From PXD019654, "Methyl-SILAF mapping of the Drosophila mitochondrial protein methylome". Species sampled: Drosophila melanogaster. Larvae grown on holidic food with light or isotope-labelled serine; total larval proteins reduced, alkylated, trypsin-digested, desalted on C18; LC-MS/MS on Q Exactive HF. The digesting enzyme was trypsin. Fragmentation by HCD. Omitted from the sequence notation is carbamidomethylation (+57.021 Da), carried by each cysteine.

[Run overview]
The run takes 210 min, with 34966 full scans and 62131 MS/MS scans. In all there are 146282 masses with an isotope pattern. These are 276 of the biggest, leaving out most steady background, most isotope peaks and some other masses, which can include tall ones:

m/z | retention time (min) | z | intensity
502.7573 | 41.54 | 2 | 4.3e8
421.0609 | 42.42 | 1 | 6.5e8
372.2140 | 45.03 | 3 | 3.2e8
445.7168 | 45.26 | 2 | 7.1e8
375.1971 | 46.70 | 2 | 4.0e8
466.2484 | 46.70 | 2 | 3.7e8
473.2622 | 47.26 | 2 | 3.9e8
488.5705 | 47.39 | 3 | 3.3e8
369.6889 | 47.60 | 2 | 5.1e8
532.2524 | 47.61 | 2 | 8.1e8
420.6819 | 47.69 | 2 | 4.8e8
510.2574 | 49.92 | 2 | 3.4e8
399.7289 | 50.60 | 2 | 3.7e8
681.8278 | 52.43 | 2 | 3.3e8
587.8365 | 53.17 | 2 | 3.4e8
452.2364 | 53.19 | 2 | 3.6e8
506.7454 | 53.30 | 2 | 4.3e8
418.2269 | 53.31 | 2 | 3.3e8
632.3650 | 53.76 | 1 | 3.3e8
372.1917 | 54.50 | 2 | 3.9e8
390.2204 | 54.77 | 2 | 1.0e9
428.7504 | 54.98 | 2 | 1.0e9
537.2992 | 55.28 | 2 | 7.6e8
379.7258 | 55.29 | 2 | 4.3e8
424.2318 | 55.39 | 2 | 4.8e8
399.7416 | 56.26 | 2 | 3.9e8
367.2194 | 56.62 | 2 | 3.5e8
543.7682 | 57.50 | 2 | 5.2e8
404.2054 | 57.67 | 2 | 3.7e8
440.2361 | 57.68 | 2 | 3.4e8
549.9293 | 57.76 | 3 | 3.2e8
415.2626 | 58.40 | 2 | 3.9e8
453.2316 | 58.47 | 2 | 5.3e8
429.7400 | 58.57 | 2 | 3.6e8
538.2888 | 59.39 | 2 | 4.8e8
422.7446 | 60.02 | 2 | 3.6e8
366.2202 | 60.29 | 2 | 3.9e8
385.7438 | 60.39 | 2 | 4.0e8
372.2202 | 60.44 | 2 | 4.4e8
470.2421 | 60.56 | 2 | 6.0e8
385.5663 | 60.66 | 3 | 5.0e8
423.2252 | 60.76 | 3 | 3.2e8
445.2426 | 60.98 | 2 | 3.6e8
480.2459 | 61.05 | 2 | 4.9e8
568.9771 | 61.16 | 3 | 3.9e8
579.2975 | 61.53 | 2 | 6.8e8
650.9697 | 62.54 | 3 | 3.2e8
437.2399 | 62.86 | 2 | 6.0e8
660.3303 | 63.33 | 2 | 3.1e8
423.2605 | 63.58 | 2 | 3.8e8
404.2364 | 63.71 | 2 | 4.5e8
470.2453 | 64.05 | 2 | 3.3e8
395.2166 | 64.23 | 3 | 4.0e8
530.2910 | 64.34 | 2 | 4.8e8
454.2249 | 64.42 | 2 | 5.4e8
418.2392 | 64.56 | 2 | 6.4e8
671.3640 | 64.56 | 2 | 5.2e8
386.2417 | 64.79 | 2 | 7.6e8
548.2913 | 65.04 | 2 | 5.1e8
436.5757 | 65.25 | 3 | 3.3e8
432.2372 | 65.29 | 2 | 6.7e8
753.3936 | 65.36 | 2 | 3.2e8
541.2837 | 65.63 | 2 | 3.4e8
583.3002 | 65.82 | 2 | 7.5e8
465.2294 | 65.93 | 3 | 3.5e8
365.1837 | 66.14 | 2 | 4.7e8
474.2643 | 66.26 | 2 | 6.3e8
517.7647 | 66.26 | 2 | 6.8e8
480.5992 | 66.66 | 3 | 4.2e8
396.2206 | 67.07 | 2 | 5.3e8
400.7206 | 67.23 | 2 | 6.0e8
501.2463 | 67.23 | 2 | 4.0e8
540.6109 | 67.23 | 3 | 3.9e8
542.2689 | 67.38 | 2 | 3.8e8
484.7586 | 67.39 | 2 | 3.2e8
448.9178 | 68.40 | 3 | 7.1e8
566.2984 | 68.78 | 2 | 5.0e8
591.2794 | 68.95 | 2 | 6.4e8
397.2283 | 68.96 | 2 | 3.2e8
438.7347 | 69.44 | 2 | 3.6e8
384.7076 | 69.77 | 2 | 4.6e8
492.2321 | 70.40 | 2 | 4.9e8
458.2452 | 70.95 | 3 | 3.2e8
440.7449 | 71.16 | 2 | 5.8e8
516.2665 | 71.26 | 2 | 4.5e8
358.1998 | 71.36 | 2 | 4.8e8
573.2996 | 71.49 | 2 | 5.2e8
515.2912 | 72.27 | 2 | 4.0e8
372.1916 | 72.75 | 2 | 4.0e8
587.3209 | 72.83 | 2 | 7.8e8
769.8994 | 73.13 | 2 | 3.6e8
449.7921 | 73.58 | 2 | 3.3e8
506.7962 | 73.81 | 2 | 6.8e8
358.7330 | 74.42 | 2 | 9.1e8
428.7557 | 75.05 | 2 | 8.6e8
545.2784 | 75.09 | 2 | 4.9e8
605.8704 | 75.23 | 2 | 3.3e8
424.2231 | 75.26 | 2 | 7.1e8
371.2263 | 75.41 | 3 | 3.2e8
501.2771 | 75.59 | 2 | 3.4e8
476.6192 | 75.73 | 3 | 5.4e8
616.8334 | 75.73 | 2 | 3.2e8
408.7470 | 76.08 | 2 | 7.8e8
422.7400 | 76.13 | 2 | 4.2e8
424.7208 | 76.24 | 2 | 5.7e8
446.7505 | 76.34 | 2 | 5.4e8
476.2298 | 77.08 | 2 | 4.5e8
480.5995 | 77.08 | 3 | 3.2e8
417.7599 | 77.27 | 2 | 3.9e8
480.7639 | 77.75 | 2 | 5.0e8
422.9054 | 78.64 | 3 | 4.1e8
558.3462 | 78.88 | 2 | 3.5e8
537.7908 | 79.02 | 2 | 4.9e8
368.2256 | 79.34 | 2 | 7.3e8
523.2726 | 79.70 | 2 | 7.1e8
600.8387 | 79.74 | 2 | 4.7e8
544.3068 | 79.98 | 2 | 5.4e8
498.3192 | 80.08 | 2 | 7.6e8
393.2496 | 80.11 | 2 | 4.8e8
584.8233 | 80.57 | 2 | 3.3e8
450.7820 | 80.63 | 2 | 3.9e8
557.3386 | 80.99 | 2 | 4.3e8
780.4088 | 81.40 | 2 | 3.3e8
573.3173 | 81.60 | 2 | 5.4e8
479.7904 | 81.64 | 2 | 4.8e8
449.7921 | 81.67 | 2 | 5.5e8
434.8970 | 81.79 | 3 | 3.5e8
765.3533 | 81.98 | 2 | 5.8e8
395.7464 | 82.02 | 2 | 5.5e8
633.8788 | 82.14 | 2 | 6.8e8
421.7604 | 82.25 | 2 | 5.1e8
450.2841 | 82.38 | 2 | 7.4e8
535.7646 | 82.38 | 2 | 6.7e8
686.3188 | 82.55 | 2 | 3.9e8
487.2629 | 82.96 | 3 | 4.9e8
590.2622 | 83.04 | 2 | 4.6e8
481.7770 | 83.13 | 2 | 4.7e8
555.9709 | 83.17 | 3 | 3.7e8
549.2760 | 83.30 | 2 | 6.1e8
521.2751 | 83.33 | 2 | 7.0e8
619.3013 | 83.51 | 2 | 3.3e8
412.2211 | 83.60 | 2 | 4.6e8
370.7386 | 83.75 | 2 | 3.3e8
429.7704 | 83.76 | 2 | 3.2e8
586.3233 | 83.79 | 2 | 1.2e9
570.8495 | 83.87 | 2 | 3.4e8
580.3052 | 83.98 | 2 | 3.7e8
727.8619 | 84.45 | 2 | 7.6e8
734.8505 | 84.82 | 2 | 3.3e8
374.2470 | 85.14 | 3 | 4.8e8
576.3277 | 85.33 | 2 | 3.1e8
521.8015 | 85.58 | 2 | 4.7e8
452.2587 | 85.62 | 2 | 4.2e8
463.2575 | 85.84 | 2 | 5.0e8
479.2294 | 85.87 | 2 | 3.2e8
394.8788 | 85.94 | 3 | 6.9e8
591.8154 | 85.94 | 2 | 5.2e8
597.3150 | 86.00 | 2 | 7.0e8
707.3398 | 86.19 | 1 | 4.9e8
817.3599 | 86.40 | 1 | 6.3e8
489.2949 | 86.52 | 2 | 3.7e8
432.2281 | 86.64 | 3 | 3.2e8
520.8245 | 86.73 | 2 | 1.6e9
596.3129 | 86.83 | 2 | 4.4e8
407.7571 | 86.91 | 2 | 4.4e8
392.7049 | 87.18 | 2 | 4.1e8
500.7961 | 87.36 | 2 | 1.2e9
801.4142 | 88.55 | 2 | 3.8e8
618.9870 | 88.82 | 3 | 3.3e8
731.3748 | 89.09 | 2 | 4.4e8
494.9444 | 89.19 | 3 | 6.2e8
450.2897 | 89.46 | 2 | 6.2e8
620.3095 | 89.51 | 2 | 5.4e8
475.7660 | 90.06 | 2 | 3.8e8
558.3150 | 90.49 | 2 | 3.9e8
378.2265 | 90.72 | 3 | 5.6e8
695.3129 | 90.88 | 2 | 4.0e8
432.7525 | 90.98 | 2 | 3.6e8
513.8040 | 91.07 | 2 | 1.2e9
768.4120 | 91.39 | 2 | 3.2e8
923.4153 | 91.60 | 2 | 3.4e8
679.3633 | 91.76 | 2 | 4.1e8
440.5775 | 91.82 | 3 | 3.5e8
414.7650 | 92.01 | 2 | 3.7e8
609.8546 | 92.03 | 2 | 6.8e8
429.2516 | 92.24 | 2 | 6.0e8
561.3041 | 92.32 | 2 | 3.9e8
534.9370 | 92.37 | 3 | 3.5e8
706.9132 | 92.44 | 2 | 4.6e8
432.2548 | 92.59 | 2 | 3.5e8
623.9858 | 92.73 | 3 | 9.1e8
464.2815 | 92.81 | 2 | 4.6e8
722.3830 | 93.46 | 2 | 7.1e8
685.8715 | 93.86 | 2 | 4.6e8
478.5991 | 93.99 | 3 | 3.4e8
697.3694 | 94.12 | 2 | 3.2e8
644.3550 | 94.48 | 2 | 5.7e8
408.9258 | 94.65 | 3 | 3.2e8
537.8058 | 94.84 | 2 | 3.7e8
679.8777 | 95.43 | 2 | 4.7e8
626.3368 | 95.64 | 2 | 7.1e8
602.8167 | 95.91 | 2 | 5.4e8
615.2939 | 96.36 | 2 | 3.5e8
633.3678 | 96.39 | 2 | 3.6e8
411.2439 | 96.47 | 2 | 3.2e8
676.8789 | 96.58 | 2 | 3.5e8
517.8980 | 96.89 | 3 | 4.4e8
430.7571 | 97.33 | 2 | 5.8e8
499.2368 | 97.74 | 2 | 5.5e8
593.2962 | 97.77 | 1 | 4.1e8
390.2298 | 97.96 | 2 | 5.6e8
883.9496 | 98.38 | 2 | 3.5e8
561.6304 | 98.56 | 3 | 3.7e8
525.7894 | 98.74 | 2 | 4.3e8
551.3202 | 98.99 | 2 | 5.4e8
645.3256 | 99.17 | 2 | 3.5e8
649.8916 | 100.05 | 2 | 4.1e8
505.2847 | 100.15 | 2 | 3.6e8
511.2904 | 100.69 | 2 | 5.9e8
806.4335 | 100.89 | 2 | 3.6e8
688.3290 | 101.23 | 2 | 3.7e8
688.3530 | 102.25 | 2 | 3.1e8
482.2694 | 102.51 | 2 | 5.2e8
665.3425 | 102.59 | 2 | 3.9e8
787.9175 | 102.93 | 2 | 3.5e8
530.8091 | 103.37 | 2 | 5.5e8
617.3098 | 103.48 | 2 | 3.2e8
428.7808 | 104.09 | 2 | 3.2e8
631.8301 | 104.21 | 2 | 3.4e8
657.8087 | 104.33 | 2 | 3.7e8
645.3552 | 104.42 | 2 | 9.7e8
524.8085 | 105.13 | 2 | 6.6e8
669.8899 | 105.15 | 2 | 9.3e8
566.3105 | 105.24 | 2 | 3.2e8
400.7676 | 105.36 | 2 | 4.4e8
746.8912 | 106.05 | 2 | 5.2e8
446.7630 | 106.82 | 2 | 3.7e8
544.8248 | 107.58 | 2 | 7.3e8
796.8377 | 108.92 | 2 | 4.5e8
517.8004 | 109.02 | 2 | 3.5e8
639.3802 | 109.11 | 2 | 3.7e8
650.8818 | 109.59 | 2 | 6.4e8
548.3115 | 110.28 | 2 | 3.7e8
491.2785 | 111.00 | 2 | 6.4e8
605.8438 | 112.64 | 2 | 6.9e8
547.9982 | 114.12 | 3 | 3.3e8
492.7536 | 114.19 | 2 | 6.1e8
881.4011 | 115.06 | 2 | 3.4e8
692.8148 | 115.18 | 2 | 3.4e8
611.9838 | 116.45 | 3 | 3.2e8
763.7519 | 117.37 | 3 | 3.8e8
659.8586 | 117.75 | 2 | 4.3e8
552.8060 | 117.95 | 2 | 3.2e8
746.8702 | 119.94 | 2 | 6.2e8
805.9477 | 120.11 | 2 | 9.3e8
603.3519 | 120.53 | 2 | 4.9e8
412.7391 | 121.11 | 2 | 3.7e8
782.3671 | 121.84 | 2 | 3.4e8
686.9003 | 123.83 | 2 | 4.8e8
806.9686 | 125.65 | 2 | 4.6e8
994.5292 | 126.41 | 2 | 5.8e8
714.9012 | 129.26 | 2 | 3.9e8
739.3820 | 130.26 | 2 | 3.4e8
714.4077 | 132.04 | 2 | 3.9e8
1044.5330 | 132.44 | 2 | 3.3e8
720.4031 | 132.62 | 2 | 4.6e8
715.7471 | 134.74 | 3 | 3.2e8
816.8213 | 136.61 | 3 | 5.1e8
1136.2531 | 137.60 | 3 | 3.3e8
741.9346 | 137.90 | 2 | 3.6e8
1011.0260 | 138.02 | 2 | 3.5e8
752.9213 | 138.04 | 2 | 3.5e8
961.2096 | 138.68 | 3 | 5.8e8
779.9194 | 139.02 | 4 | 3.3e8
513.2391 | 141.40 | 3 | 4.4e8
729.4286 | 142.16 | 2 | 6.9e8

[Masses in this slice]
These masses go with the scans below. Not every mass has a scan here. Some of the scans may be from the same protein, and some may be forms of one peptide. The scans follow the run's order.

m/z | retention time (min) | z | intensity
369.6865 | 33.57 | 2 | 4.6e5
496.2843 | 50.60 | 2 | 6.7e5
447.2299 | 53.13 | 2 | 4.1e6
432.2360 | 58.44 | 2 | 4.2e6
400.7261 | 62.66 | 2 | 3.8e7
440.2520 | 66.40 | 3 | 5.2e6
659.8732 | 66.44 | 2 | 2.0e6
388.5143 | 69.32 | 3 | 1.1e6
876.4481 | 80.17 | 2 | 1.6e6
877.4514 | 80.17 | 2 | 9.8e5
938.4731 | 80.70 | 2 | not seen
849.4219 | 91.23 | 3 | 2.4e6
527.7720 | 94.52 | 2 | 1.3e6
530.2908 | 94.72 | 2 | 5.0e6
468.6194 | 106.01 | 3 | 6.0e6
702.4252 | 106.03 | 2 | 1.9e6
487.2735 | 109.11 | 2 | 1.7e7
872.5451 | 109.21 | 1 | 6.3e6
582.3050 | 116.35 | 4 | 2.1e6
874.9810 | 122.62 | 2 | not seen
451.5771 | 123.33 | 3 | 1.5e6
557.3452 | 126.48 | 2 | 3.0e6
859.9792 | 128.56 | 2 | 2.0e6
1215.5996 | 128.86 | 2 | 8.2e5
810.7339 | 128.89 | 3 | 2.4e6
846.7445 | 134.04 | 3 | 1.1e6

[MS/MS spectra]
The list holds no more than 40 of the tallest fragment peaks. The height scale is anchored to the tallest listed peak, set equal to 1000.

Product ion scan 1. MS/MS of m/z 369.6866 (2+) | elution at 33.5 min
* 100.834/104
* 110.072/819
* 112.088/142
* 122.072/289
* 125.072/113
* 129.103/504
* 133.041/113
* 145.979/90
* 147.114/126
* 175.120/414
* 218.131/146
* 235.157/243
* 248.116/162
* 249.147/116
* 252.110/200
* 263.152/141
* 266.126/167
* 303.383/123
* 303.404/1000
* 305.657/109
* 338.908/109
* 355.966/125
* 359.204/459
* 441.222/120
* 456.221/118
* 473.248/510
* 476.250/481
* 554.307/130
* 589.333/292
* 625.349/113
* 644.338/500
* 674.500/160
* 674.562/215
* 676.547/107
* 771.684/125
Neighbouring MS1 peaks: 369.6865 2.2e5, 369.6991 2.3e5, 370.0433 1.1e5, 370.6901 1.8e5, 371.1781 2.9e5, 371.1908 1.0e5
What it could be: {"GAHNPSR": 0.98}
Source protein: Ubiquinol-cytochrome c reductase complex assembly factor 1 (Uqcc1, Q9VRZ7)
Peaks accounted for:
110.072,imm. H
112.088,imm. R-NH3
175.120,y1
248.116,b3-H2O
266.126,b3
305.657,y5^2
359.204,y3
456.221,y4-NH3
473.248,y4

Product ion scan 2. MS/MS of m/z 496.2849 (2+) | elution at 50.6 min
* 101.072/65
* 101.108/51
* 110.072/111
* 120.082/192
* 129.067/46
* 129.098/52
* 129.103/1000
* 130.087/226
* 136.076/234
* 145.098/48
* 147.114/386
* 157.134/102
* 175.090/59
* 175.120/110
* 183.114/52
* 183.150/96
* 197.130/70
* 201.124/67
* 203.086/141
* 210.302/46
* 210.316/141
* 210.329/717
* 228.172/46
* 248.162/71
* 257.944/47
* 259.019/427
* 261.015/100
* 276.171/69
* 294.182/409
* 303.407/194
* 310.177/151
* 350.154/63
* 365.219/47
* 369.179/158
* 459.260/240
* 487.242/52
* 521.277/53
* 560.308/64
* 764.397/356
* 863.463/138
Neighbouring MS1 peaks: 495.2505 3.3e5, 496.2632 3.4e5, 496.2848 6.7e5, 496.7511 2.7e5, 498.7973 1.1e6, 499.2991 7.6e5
What it could be: {"KVGFTPNTK": 0.99}
Source protein: Ubiquinol-cytochrome c reductase complex assembly factor 1 (Uqcc1, Q9VRZ7)
Peaks accounted for:
101.108,a1
120.082,imm. F
129.103,y1-H2O
130.087,y1-NH3
147.114,y1
228.172,b2
248.162,y2
459.260,y4
560.308,y5
764.397,y7
863.463,y8

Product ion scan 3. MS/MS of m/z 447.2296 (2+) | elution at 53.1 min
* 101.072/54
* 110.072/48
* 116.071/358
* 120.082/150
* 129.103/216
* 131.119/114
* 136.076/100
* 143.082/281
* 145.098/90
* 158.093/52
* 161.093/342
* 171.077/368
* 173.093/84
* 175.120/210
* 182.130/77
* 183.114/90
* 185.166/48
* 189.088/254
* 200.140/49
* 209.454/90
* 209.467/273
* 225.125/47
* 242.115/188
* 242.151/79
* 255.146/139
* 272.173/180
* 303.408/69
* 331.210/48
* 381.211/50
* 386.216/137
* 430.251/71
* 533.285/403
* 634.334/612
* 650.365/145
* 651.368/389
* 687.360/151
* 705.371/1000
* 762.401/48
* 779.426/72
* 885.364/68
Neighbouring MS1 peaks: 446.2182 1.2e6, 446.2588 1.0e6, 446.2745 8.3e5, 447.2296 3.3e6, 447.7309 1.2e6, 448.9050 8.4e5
What it could be: {"STATFNPR": 0.99}
Source protein: Acyl-coenzyme A oxidase 1 (Acox1, Q7KML2)
Peaks accounted for:
120.082,imm. F
145.098,int TA-CO
158.093,y1-NH3
161.093,a2
171.077,b2-H2O
173.093,int TA
175.120,y1
189.088,b2
242.115,b3-H2O
255.146,y2-NH3
272.173,y2
386.216,y3
533.285,y4
634.334,y5
687.360,y6-H2O
705.371,y6

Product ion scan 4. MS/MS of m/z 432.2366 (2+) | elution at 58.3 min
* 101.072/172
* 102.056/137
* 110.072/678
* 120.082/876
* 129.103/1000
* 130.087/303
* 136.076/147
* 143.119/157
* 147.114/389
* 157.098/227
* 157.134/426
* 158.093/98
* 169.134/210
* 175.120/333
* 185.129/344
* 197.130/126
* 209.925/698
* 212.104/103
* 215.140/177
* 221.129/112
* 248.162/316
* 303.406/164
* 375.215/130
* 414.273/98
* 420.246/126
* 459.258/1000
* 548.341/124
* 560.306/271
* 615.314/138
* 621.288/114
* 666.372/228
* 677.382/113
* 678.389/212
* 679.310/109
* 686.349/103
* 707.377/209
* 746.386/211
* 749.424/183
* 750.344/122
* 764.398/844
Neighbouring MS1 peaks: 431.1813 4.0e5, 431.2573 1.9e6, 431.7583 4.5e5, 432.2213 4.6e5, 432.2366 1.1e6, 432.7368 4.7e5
Compared with scan 2, this peptide measures about 128.10 Da lighter. The peaks in common include scan 2's y1, y2, y4, y5 and y7.
What it could be: {"VGFTPNTK": 0.99}
Source protein: Ubiquinol-cytochrome c reductase complex assembly factor 1 (Uqcc1, Q9VRZ7)
Peaks accounted for:
120.082,imm. F
129.103,a2
130.087,y1-NH3
147.114,y1
157.098,b2
212.104,int PN
221.129,y4-H2O^2
248.162,y2
459.258,y4
560.306,y5
707.377,y6
746.386,y7-H2O
764.398,y7

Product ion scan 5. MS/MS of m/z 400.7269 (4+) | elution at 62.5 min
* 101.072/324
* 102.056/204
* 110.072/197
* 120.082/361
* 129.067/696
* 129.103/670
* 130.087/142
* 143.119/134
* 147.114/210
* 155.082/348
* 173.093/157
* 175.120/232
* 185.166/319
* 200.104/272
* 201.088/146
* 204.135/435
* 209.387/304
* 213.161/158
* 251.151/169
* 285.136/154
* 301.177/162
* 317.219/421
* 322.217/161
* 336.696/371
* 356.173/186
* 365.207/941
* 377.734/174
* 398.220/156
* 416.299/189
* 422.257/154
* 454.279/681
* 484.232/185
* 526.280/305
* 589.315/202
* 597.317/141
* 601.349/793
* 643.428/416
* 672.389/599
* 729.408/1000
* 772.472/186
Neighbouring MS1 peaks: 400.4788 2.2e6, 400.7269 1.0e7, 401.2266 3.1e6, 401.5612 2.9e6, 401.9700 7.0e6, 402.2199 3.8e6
What it could be: {"TKPGTAEAAEGGILKR as its M+1 isotope": 0.85}
Source protein: Ubiquinol-cytochrome c reductase complex assembly factor 1 (Uqcc1, Q9VRZ7)
Peaks accounted for:
102.056,imm. E
175.120,y1
322.217,y6^2
377.734,y7-H2O^2
416.299,y3
422.257,y8^2
643.428,y6
772.472,y7

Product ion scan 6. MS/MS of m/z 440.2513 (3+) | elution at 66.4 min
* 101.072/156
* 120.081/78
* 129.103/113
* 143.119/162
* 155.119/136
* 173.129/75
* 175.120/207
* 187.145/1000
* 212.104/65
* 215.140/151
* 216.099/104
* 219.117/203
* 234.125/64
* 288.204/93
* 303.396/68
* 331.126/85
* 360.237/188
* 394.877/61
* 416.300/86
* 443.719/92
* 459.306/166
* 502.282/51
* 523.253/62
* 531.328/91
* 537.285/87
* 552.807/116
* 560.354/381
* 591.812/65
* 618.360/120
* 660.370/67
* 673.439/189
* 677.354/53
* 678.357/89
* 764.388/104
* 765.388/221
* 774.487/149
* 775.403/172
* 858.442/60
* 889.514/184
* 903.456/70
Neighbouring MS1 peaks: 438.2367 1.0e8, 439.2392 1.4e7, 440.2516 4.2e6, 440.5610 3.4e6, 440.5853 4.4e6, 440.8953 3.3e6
What it could be: {"TLTNDTLTVGKR": 0.99}
Source protein: GTPase Era, mitochondrial (Dmel\CG7488, Q9VG07)
Peaks accounted for:
175.120,y1
187.145,a2
215.140,b2
216.099,int TN
331.126,int TND
360.237,y3
459.306,y4
502.282,y9^2
552.807,y10^2
560.354,y5
673.439,y6
774.487,y7
889.514,y8
Probably mixed in: M[Oxidation]VGLQDEDKIR, 3+, precursor 440.56. Ions: y2 288.204, y3 416.300, y4 531.328, y5 660.370, y6 775.403, y7 903.456

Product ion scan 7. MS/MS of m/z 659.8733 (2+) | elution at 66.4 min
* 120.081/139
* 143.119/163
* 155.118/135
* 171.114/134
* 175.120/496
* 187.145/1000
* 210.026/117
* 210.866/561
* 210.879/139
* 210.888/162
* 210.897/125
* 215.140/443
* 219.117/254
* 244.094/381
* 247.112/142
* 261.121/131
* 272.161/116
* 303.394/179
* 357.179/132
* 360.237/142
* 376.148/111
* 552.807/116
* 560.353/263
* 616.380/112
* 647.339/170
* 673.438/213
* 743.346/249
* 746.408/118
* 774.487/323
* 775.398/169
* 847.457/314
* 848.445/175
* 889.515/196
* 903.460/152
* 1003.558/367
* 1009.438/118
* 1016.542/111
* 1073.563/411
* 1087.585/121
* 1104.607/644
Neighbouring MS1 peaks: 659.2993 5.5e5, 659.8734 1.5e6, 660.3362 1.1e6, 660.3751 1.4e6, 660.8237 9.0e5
The same neutral mass as scan 6, at another charge and at about the same time. The peaks in common include scan 6's b2, y1, y3, y5, y6, y7, y8 and y10^2.
What it could be: {"TLTNDTLTVGKR": 0.99}
Source protein: GTPase Era, mitochondrial (Dmel\CG7488, Q9VG07)
Peaks accounted for:
175.120,y1
187.145,a2
215.140,b2
360.237,y3
552.807,y10^2
560.353,y5
673.438,y6
774.487,y7
889.515,y8
1003.558,y9
1087.585,y10-NH3
1104.607,y10

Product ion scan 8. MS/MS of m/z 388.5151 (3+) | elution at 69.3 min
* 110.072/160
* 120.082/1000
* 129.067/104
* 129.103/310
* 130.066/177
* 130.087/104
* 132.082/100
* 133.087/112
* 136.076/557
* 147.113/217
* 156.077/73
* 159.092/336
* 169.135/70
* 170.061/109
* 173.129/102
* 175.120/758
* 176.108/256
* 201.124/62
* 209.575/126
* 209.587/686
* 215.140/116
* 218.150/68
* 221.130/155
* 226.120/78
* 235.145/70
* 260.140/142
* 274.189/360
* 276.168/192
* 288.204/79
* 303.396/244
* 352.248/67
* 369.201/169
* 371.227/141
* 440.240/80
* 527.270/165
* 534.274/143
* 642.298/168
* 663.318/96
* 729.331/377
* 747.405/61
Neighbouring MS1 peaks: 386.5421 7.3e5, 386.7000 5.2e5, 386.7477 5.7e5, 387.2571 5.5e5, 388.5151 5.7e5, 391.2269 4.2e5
What it could be: {"FTWSDSAGHR": 0.99}
Source protein: GH12359p (Dmel\CG16953, Q9VDK9)
Peaks accounted for:
110.072,imm. H
120.082,imm. F
129.067,int AG
159.092,imm. W
175.120,y1
221.130,a2
369.201,y3
440.240,y4
527.270,y5
642.298,y6
729.331,y7

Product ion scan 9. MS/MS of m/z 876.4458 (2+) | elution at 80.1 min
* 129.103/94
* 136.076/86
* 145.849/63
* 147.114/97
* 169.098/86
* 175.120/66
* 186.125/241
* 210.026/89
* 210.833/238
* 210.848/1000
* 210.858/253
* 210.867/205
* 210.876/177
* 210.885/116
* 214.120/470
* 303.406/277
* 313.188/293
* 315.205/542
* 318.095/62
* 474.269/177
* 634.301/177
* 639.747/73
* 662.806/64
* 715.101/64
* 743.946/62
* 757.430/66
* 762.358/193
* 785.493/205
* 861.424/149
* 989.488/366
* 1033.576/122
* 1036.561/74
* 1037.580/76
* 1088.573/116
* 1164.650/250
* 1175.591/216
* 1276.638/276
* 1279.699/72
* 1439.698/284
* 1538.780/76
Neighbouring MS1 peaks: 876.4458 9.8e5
What it could be: {"NVVYTSVQVQCPTTR": 0.99}
Source protein: GTPase Era, mitochondrial (Dmel\CG7488, Q9VG07)
Peaks accounted for:
136.076,imm. Y
175.120,y1
186.125,a2
214.120,b2
313.188,b3
474.269,y4
634.301,y5
762.358,y6
861.424,y7
989.488,y8
1175.591,y10
1276.638,y11
1439.698,y12
1538.780,y13

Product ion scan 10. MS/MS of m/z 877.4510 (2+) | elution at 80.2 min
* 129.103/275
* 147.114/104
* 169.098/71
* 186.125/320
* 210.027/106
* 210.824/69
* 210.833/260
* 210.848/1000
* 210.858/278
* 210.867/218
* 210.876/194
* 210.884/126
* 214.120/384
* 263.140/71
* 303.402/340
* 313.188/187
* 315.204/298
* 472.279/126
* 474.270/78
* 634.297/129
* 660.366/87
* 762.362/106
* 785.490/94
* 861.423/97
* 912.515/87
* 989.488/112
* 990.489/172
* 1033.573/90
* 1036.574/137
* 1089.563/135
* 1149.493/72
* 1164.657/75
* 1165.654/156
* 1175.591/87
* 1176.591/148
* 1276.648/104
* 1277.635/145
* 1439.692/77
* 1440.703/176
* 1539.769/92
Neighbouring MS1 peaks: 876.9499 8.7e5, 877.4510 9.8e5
What it could be: {"NVVYTSVQVQCPTTR as its M+2 isotope": 0.99}
Source protein: GTPase Era, mitochondrial (Dmel\CG7488, Q9VG07)
Peaks accounted for:
186.125,a2
214.120,b2
313.188,b3
474.270,y4
634.297,y5
762.362,y6
861.423,y7
989.488,y8
990.489,y8 isotope
1175.591,y10
1176.591,y10 isotope
1276.648,y11
1439.692,y12
1440.703,y12 isotope

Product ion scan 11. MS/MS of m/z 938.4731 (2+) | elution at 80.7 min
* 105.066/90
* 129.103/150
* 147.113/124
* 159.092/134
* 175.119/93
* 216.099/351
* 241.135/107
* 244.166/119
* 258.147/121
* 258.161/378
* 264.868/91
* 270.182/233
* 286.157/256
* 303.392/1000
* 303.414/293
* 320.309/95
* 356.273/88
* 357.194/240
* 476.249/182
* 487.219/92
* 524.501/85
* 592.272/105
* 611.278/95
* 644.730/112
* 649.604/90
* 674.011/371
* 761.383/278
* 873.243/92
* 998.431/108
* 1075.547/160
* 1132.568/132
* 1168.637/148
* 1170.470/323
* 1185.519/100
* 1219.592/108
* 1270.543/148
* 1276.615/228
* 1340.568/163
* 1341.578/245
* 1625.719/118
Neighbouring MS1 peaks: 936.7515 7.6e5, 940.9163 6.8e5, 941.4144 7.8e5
What it could be: unassigned

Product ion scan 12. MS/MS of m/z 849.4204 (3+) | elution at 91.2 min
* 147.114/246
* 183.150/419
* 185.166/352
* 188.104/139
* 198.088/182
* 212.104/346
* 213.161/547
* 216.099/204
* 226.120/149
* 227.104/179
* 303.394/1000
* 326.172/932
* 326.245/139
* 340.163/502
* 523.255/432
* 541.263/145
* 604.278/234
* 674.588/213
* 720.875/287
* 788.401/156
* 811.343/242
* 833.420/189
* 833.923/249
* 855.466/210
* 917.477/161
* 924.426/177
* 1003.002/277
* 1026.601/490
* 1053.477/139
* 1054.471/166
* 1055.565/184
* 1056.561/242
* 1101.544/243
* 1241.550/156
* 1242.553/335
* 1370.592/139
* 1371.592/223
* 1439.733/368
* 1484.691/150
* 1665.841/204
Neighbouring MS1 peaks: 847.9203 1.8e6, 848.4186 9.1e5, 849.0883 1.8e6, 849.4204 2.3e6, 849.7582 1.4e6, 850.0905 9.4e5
What it could be: {"QSPIDPNQPEPQIMDHTTQQLK as its M+1 isotope": 0.90}
Source protein: Acyl-coenzyme A oxidase 1 (Acox1, Q7KML2)
Peaks accounted for:
147.114,y1
188.104,a2
198.088,b2-H2O
216.099,b2
326.172,int PID
340.163,int PNQ
523.255,b5-H2O
541.263,b5
833.420,y14^2
833.923,y14^2 isotope
855.466,y7
1003.002,y17^2
1101.544,y9
1439.733,y12
1665.841,y14

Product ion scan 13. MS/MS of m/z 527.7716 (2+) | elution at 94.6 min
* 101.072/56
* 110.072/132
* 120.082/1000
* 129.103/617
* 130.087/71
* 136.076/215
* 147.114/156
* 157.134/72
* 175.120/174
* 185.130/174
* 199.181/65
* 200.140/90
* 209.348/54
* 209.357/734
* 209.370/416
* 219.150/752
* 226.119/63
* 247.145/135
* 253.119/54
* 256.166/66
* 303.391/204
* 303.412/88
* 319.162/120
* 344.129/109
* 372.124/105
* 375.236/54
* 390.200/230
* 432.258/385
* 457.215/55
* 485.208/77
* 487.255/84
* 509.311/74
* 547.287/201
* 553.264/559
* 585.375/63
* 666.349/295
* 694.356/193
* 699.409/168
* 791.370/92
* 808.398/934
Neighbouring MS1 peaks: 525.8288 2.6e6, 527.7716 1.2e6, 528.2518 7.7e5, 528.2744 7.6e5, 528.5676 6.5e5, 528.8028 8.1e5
What it could be: {"FVNFDGSLR": 0.99}
Source protein: Acyl-coenzyme A oxidase 1 (Acox1, Q7KML2)
Peaks accounted for:
120.082,imm. F
175.120,y1
219.150,a2
247.145,b2
375.236,y3
432.258,y4
547.287,y5
694.356,y6
791.370,y7-NH3
808.398,y7

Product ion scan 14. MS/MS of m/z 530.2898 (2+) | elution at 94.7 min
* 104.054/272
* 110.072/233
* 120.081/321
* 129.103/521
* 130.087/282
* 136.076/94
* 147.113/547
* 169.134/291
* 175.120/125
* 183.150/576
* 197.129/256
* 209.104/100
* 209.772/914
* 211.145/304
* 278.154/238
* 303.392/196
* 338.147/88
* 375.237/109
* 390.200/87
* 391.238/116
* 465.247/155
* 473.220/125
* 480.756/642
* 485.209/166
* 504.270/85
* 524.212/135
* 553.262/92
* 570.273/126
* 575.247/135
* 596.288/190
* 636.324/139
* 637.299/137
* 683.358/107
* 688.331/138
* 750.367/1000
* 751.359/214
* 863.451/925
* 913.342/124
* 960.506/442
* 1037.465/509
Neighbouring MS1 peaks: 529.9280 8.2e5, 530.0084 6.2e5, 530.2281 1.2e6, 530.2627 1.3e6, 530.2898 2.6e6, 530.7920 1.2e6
What it could be: {"VPLNNMLMK": 0.99}
Source protein: Acyl-coenzyme A oxidase 1 (Acox1, Q7KML2)
Peaks accounted for:
104.054,imm. M
129.103,y1-H2O
130.087,y1-NH3
147.113,y1
169.134,a2
183.150,int PL-CO
197.129,b2
211.145,int PL
278.154,y2
391.238,y3
473.220,int LNNM
480.756,y8^2
504.270,y4-H2O
570.273,int PLNNM
636.324,y5
683.358,int PLNNML
750.367,y6
863.451,y7
960.506,y8

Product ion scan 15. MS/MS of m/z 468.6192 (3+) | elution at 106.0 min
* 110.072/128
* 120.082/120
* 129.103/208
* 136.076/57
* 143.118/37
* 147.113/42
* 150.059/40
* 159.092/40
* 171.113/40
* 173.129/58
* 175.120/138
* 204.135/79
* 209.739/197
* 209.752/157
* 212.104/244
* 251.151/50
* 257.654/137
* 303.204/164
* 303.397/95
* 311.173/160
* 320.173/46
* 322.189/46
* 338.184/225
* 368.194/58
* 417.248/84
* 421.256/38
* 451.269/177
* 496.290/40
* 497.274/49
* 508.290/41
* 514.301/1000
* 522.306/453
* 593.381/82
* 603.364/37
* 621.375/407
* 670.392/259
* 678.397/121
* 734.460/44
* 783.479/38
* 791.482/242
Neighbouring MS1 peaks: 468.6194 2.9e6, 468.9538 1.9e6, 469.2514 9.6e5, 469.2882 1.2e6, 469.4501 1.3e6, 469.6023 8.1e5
What it could be: {"SLHIAVIGVPNVGK": 0.99}
Source protein: GTPase Era, mitochondrial (Dmel\CG7488, Q9VG07)
Peaks accounted for:
110.072,imm. H
129.103,y1-H2O
143.118,int AV-CO
147.113,y1
171.113,int AV
173.129,a2
204.135,y2
212.104,int PN
251.151,int LH
257.654,y5^2
303.204,y3
311.173,int VPN
320.173,b3-H2O
322.189,int HIA
338.184,b3
368.194,int GVPN
417.248,y4
421.256,int HIAV
451.269,b4
497.274,y5-NH3
514.301,y5
522.306,b5
593.381,a6
603.364,b6-H2O
621.375,b6
670.392,y7
734.460,b7
783.479,y8
791.482,b8

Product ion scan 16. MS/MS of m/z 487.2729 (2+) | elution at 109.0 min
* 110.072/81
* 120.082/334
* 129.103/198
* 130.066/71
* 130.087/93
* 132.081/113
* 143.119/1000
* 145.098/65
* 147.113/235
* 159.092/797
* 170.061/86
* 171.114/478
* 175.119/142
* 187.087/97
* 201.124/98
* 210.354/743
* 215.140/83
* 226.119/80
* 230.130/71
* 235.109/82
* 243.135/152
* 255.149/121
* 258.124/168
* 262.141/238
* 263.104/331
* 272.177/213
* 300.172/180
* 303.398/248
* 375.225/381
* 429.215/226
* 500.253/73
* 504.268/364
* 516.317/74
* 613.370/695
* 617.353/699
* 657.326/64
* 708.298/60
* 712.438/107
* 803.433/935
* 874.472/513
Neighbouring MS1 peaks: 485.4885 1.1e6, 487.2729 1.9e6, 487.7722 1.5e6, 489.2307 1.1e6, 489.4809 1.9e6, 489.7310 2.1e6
What it could be: {"VAWLELDK": 0.99}
Source protein: Ubiquinol-cytochrome c reductase complex assembly factor 1 (Uqcc1, Q9VRZ7)
Peaks accounted for:
129.103,y1-H2O
130.087,y1-NH3
143.119,a2
147.113,y1
159.092,imm. W
171.114,b2
215.140,int LE-CO
230.130,int AW-CO
243.135,int LE
258.124,int AW
262.141,y2
300.172,y5-H2O^2
375.225,y3
429.215,int WLE
500.253,int AWLE
504.268,y4
617.353,y5
803.433,y6
874.472,y7

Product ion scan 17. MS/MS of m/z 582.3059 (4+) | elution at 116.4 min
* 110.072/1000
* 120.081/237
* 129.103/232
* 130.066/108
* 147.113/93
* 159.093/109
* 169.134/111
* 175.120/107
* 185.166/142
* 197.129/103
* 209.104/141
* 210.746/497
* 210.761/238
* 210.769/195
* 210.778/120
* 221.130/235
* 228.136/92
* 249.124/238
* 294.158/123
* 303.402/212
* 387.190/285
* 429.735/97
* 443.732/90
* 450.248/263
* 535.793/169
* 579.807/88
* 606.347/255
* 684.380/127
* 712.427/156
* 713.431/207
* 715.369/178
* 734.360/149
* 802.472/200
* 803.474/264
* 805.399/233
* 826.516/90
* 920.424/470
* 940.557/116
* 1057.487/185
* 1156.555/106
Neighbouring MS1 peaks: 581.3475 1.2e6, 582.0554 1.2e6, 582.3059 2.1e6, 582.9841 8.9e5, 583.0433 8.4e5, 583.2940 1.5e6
What it could be: {"HAIQHADIIAVVHDASNAWTR as its M+1 isotope": 0.99}
Source protein: GTPase Era, mitochondrial (Dmel\CG7488, Q9VG07)
Peaks accounted for:
110.072,imm. H
159.093,imm. W
175.120,y1
209.104,b2
294.158,b5^2
387.190,b7^2
443.732,b8^2
450.248,b4
535.793,b10^2
734.360,y6
805.399,y7
920.424,y8
1057.487,y9
1156.555,y10

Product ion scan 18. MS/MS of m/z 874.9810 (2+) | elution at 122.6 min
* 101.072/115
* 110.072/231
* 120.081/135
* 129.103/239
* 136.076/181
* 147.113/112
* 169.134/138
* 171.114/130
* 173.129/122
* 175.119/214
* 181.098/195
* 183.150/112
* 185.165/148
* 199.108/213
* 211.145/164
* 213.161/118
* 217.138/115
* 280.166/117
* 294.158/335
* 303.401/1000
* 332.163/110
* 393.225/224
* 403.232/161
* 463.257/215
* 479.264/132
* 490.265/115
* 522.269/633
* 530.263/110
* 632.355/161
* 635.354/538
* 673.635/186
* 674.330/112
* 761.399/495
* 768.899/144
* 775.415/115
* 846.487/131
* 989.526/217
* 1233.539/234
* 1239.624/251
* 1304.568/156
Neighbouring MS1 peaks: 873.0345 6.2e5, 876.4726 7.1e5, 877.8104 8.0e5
What it could be: {"LVPTVSYISDAINQTK": 0.80}
Source protein: Acyl-coenzyme A oxidase 1 (Acox1, Q7KML2), if the peptide is right
Peaks accounted for:
101.072,imm. Q
129.103,y1-H2O
136.076,imm. Y
147.113,y1
185.165,a2
213.161,b2
490.265,y4
768.899,y14^2
989.526,y9
1239.624,y11

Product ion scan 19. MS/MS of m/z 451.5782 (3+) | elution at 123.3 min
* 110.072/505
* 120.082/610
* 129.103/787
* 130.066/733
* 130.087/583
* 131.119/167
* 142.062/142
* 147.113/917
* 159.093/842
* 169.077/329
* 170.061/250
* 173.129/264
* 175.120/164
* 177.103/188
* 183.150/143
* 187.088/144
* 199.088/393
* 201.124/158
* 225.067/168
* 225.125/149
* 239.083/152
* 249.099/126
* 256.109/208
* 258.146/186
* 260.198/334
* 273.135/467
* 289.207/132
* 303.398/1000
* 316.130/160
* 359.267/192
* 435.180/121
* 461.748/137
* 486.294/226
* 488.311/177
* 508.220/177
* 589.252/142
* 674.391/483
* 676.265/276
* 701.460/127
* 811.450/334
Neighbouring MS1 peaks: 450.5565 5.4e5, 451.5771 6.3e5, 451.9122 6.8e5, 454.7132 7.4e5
What it could be: {"NWLQHWEVLK": 0.99}
Source protein: GH12359p (Dmel\CG16953, Q9VDK9)
Peaks accounted for:
110.072,imm. H
129.103,y1-H2O
130.087,y1-NH3
147.113,y1
159.093,imm. W
260.198,y2
273.135,a2
359.267,y3
461.748,y7-NH3^2
488.311,y4
674.391,y5
811.450,y6

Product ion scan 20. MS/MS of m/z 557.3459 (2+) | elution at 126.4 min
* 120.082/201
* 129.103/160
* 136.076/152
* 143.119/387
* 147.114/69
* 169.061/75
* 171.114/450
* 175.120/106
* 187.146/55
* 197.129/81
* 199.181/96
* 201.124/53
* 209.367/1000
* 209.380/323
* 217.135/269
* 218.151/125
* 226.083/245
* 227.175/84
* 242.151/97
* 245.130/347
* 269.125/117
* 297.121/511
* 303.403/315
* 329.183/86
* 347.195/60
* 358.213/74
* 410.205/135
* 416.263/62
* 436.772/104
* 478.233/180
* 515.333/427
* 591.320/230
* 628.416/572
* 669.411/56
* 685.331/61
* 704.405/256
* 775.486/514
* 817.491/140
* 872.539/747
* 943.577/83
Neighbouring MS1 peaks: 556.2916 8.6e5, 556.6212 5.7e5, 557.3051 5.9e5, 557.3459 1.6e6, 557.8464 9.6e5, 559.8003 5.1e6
What it could be: {"GLAPFIVQLR": 0.99}
Source protein: Acyl-coenzyme A oxidase 1 (Acox1, Q7KML2)
Peaks accounted for:
120.082,imm. F
143.119,a2
171.114,b2
175.120,y1
217.135,int PF-CO
242.151,b3
245.130,int PF
358.213,int PFI
416.263,y3
436.772,y7^2
515.333,y4
628.416,y5
775.486,y6
872.539,y7
943.577,y8

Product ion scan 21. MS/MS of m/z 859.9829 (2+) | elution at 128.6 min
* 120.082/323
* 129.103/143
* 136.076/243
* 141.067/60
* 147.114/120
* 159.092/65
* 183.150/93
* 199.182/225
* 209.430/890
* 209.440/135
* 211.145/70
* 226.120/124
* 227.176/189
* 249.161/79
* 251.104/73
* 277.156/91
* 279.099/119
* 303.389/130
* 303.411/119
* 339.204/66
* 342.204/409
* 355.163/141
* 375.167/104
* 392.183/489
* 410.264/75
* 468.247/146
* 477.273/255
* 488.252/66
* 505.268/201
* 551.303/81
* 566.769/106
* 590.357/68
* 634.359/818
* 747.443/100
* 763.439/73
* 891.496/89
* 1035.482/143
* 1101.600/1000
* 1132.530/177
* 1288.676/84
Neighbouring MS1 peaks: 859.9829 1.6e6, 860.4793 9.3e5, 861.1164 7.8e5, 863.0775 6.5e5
What it could be: {"LLDYLPQEIPYNLK": 0.90}
Source protein: GTPase Era, mitochondrial (Dmel\CG7488, Q9VG07)
Peaks accounted for:
129.103,y1-H2O
136.076,imm. Y
147.114,y1
183.150,int LP-CO
199.182,a2
211.145,int LP
226.120,int PQ
227.176,b2
249.161,int YL-CO
251.104,int DY-CO
277.156,int YL
279.099,int DY
339.204,int LPQ
342.204,b3
355.163,int PQE
375.167,int PYN
392.183,int LDY
468.247,int LPQE
477.273,a4
488.252,int IPYN
505.268,b4
551.303,y9^2
634.359,y5
747.443,y6
1101.600,y9

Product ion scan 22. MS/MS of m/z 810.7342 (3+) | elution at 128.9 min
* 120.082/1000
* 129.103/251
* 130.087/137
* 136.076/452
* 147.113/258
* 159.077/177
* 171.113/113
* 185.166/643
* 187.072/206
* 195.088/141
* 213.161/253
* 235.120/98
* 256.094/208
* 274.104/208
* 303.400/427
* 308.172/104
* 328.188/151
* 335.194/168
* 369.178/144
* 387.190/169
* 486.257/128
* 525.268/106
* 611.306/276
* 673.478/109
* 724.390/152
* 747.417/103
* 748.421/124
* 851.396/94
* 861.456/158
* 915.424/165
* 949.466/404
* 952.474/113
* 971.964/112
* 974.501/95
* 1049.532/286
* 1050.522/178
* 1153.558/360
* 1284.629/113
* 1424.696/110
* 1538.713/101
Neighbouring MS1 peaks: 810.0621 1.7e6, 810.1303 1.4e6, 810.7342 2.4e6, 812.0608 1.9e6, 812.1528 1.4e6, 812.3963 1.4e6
What it could be: {"VLDSALGAYDGNVYEHIFESTK as its M+2 isotope": 0.99}
Source protein: Acyl-coenzyme A oxidase 1 (Acox1, Q7KML2)
Peaks accounted for:
120.082,imm. F
129.103,y1-H2O
130.087,y1-NH3
136.076,imm. Y
147.113,y1
159.077,int SA
171.113,int LG
185.166,a2
213.161,b2
256.094,int DSA-H2O
274.104,int DSA
328.188,b3
335.194,y3
387.190,int LDSA
486.257,b5
611.306,y5
724.390,y6
851.396,y14^2
861.456,y7
915.424,y16^2
971.964,y17^2
1153.558,y9
1538.713,y13

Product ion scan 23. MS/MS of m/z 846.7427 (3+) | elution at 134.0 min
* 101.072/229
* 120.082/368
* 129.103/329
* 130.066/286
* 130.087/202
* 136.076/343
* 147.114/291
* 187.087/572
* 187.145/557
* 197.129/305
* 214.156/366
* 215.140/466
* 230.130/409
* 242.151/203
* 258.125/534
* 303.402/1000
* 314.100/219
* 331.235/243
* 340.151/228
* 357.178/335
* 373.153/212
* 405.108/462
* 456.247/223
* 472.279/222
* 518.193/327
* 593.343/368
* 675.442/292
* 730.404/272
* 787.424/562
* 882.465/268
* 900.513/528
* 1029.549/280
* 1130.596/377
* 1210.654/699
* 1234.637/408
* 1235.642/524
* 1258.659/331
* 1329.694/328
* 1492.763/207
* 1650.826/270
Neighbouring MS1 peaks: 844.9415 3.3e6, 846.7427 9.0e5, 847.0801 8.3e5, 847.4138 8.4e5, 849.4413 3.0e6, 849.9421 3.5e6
What it could be: {"AWDCEIIGTYAQTELGHGTFLR": 0.99}
Source protein: Acyl-coenzyme A oxidase 1 (Acox1, Q7KML2)
Peaks accounted for:
101.072,imm. Q
120.082,imm. F
136.076,imm. Y
230.130,a2
258.125,b2
373.153,b3
405.108,int DCE
518.193,int DCEI
593.343,y5
730.404,y6
787.424,y7
882.465,y16^2
900.513,y8
1029.549,y9
1130.596,y10
1258.659,y11
1329.694,y12
1492.763,y13
1650.826,y15

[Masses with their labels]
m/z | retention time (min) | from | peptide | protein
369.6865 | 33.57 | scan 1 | GAHNPSR | Uqcc1
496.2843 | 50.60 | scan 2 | KVGFTPNTK | Uqcc1
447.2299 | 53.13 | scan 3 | STATFNPR | Acox1
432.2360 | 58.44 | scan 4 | VGFTPNTK | Uqcc1
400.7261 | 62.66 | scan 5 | TKPGTAEAAEGGILKR as its M+1 isotope | Uqcc1
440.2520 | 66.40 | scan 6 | TLTNDTLTVGKR | GTPase Era, mitochondrial (Q9VG07)
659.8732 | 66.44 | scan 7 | TLTNDTLTVGKR | GTPase Era, mitochondrial (Q9VG07)
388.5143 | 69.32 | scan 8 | FTWSDSAGHR | GH12359p (Q9VDK9)
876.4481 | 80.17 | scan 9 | NVVYTSVQVQCPTTR | GTPase Era, mitochondrial (Q9VG07)
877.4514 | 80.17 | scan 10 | NVVYTSVQVQCPTTR as its M+2 isotope | GTPase Era, mitochondrial (Q9VG07)
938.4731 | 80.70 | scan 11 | unassigned | -
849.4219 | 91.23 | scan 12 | QSPIDPNQPEPQIMDHTTQQLK as its M+1 isotope | Acox1
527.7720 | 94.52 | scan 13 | FVNFDGSLR | Acox1
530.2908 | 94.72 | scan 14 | VPLNNMLMK | Acox1
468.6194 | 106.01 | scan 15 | SLHIAVIGVPNVGK | GTPase Era, mitochondrial (Q9VG07)
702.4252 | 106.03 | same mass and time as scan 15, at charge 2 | SLHIAVIGVPNVGK | GTPase Era, mitochondrial (Q9VG07)
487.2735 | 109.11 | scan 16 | VAWLELDK | Uqcc1
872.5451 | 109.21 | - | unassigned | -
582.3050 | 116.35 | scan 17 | HAIQHADIIAVVHDASNAWTR as its M+1 isotope | GTPase Era, mitochondrial (Q9VG07)
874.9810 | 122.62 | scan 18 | LVPTVSYISDAINQTK (uncertain) | Acox1, if the peptide is right
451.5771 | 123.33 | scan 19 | NWLQHWEVLK | GH12359p (Q9VDK9)
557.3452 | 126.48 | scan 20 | GLAPFIVQLR | Acox1
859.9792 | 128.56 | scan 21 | LLDYLPQEIPYNLK | GTPase Era, mitochondrial (Q9VG07)
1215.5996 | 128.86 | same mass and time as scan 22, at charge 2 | VLDSALGAYDGNVYEHIFESTK as its M+2 isotope | Acox1
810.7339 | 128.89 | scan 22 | VLDSALGAYDGNVYEHIFESTK as its M+2 isotope | Acox1
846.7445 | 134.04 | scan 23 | AWDCEIIGTYAQTELGHGTFLR | Acox1

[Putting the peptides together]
- Scans 1, 2, 4, 5 and 16: 5 peptides of Ubiquinol-cytochrome c reductase complex assembly factor 1 (Uqcc1, Q9VRZ7). These scans cover residues 54-69, 73-81, 166-172 and 249-256 of its 259 residues.
- Scans 3, 12, 13, 14, 20, 22 and 23: 7 peptides of Acyl-coenzyme A oxidase 1 (Acox1, Q7KML2). These scans cover residues 15-22, 140-161, 214-223, 260-268, 322-343, 477-485 and 623-644 of its 669 residues. Scan 18 may belong here too.
- Scans 6, 7, 9, 10, 15, 17 and 21: 5 peptides of GTPase Era, mitochondrial (Dmel\CG7488, Q9VG07). These scans cover residues 59-72, 138-158, 199-210, 288-301 and 312-326 of its 373 residues.
- Scans 8 and 19: 2 peptides of GH12359p (Dmel\CG16953, Q9VDK9). These scans cover residues 64-73 and 374-383 of its 573 residues.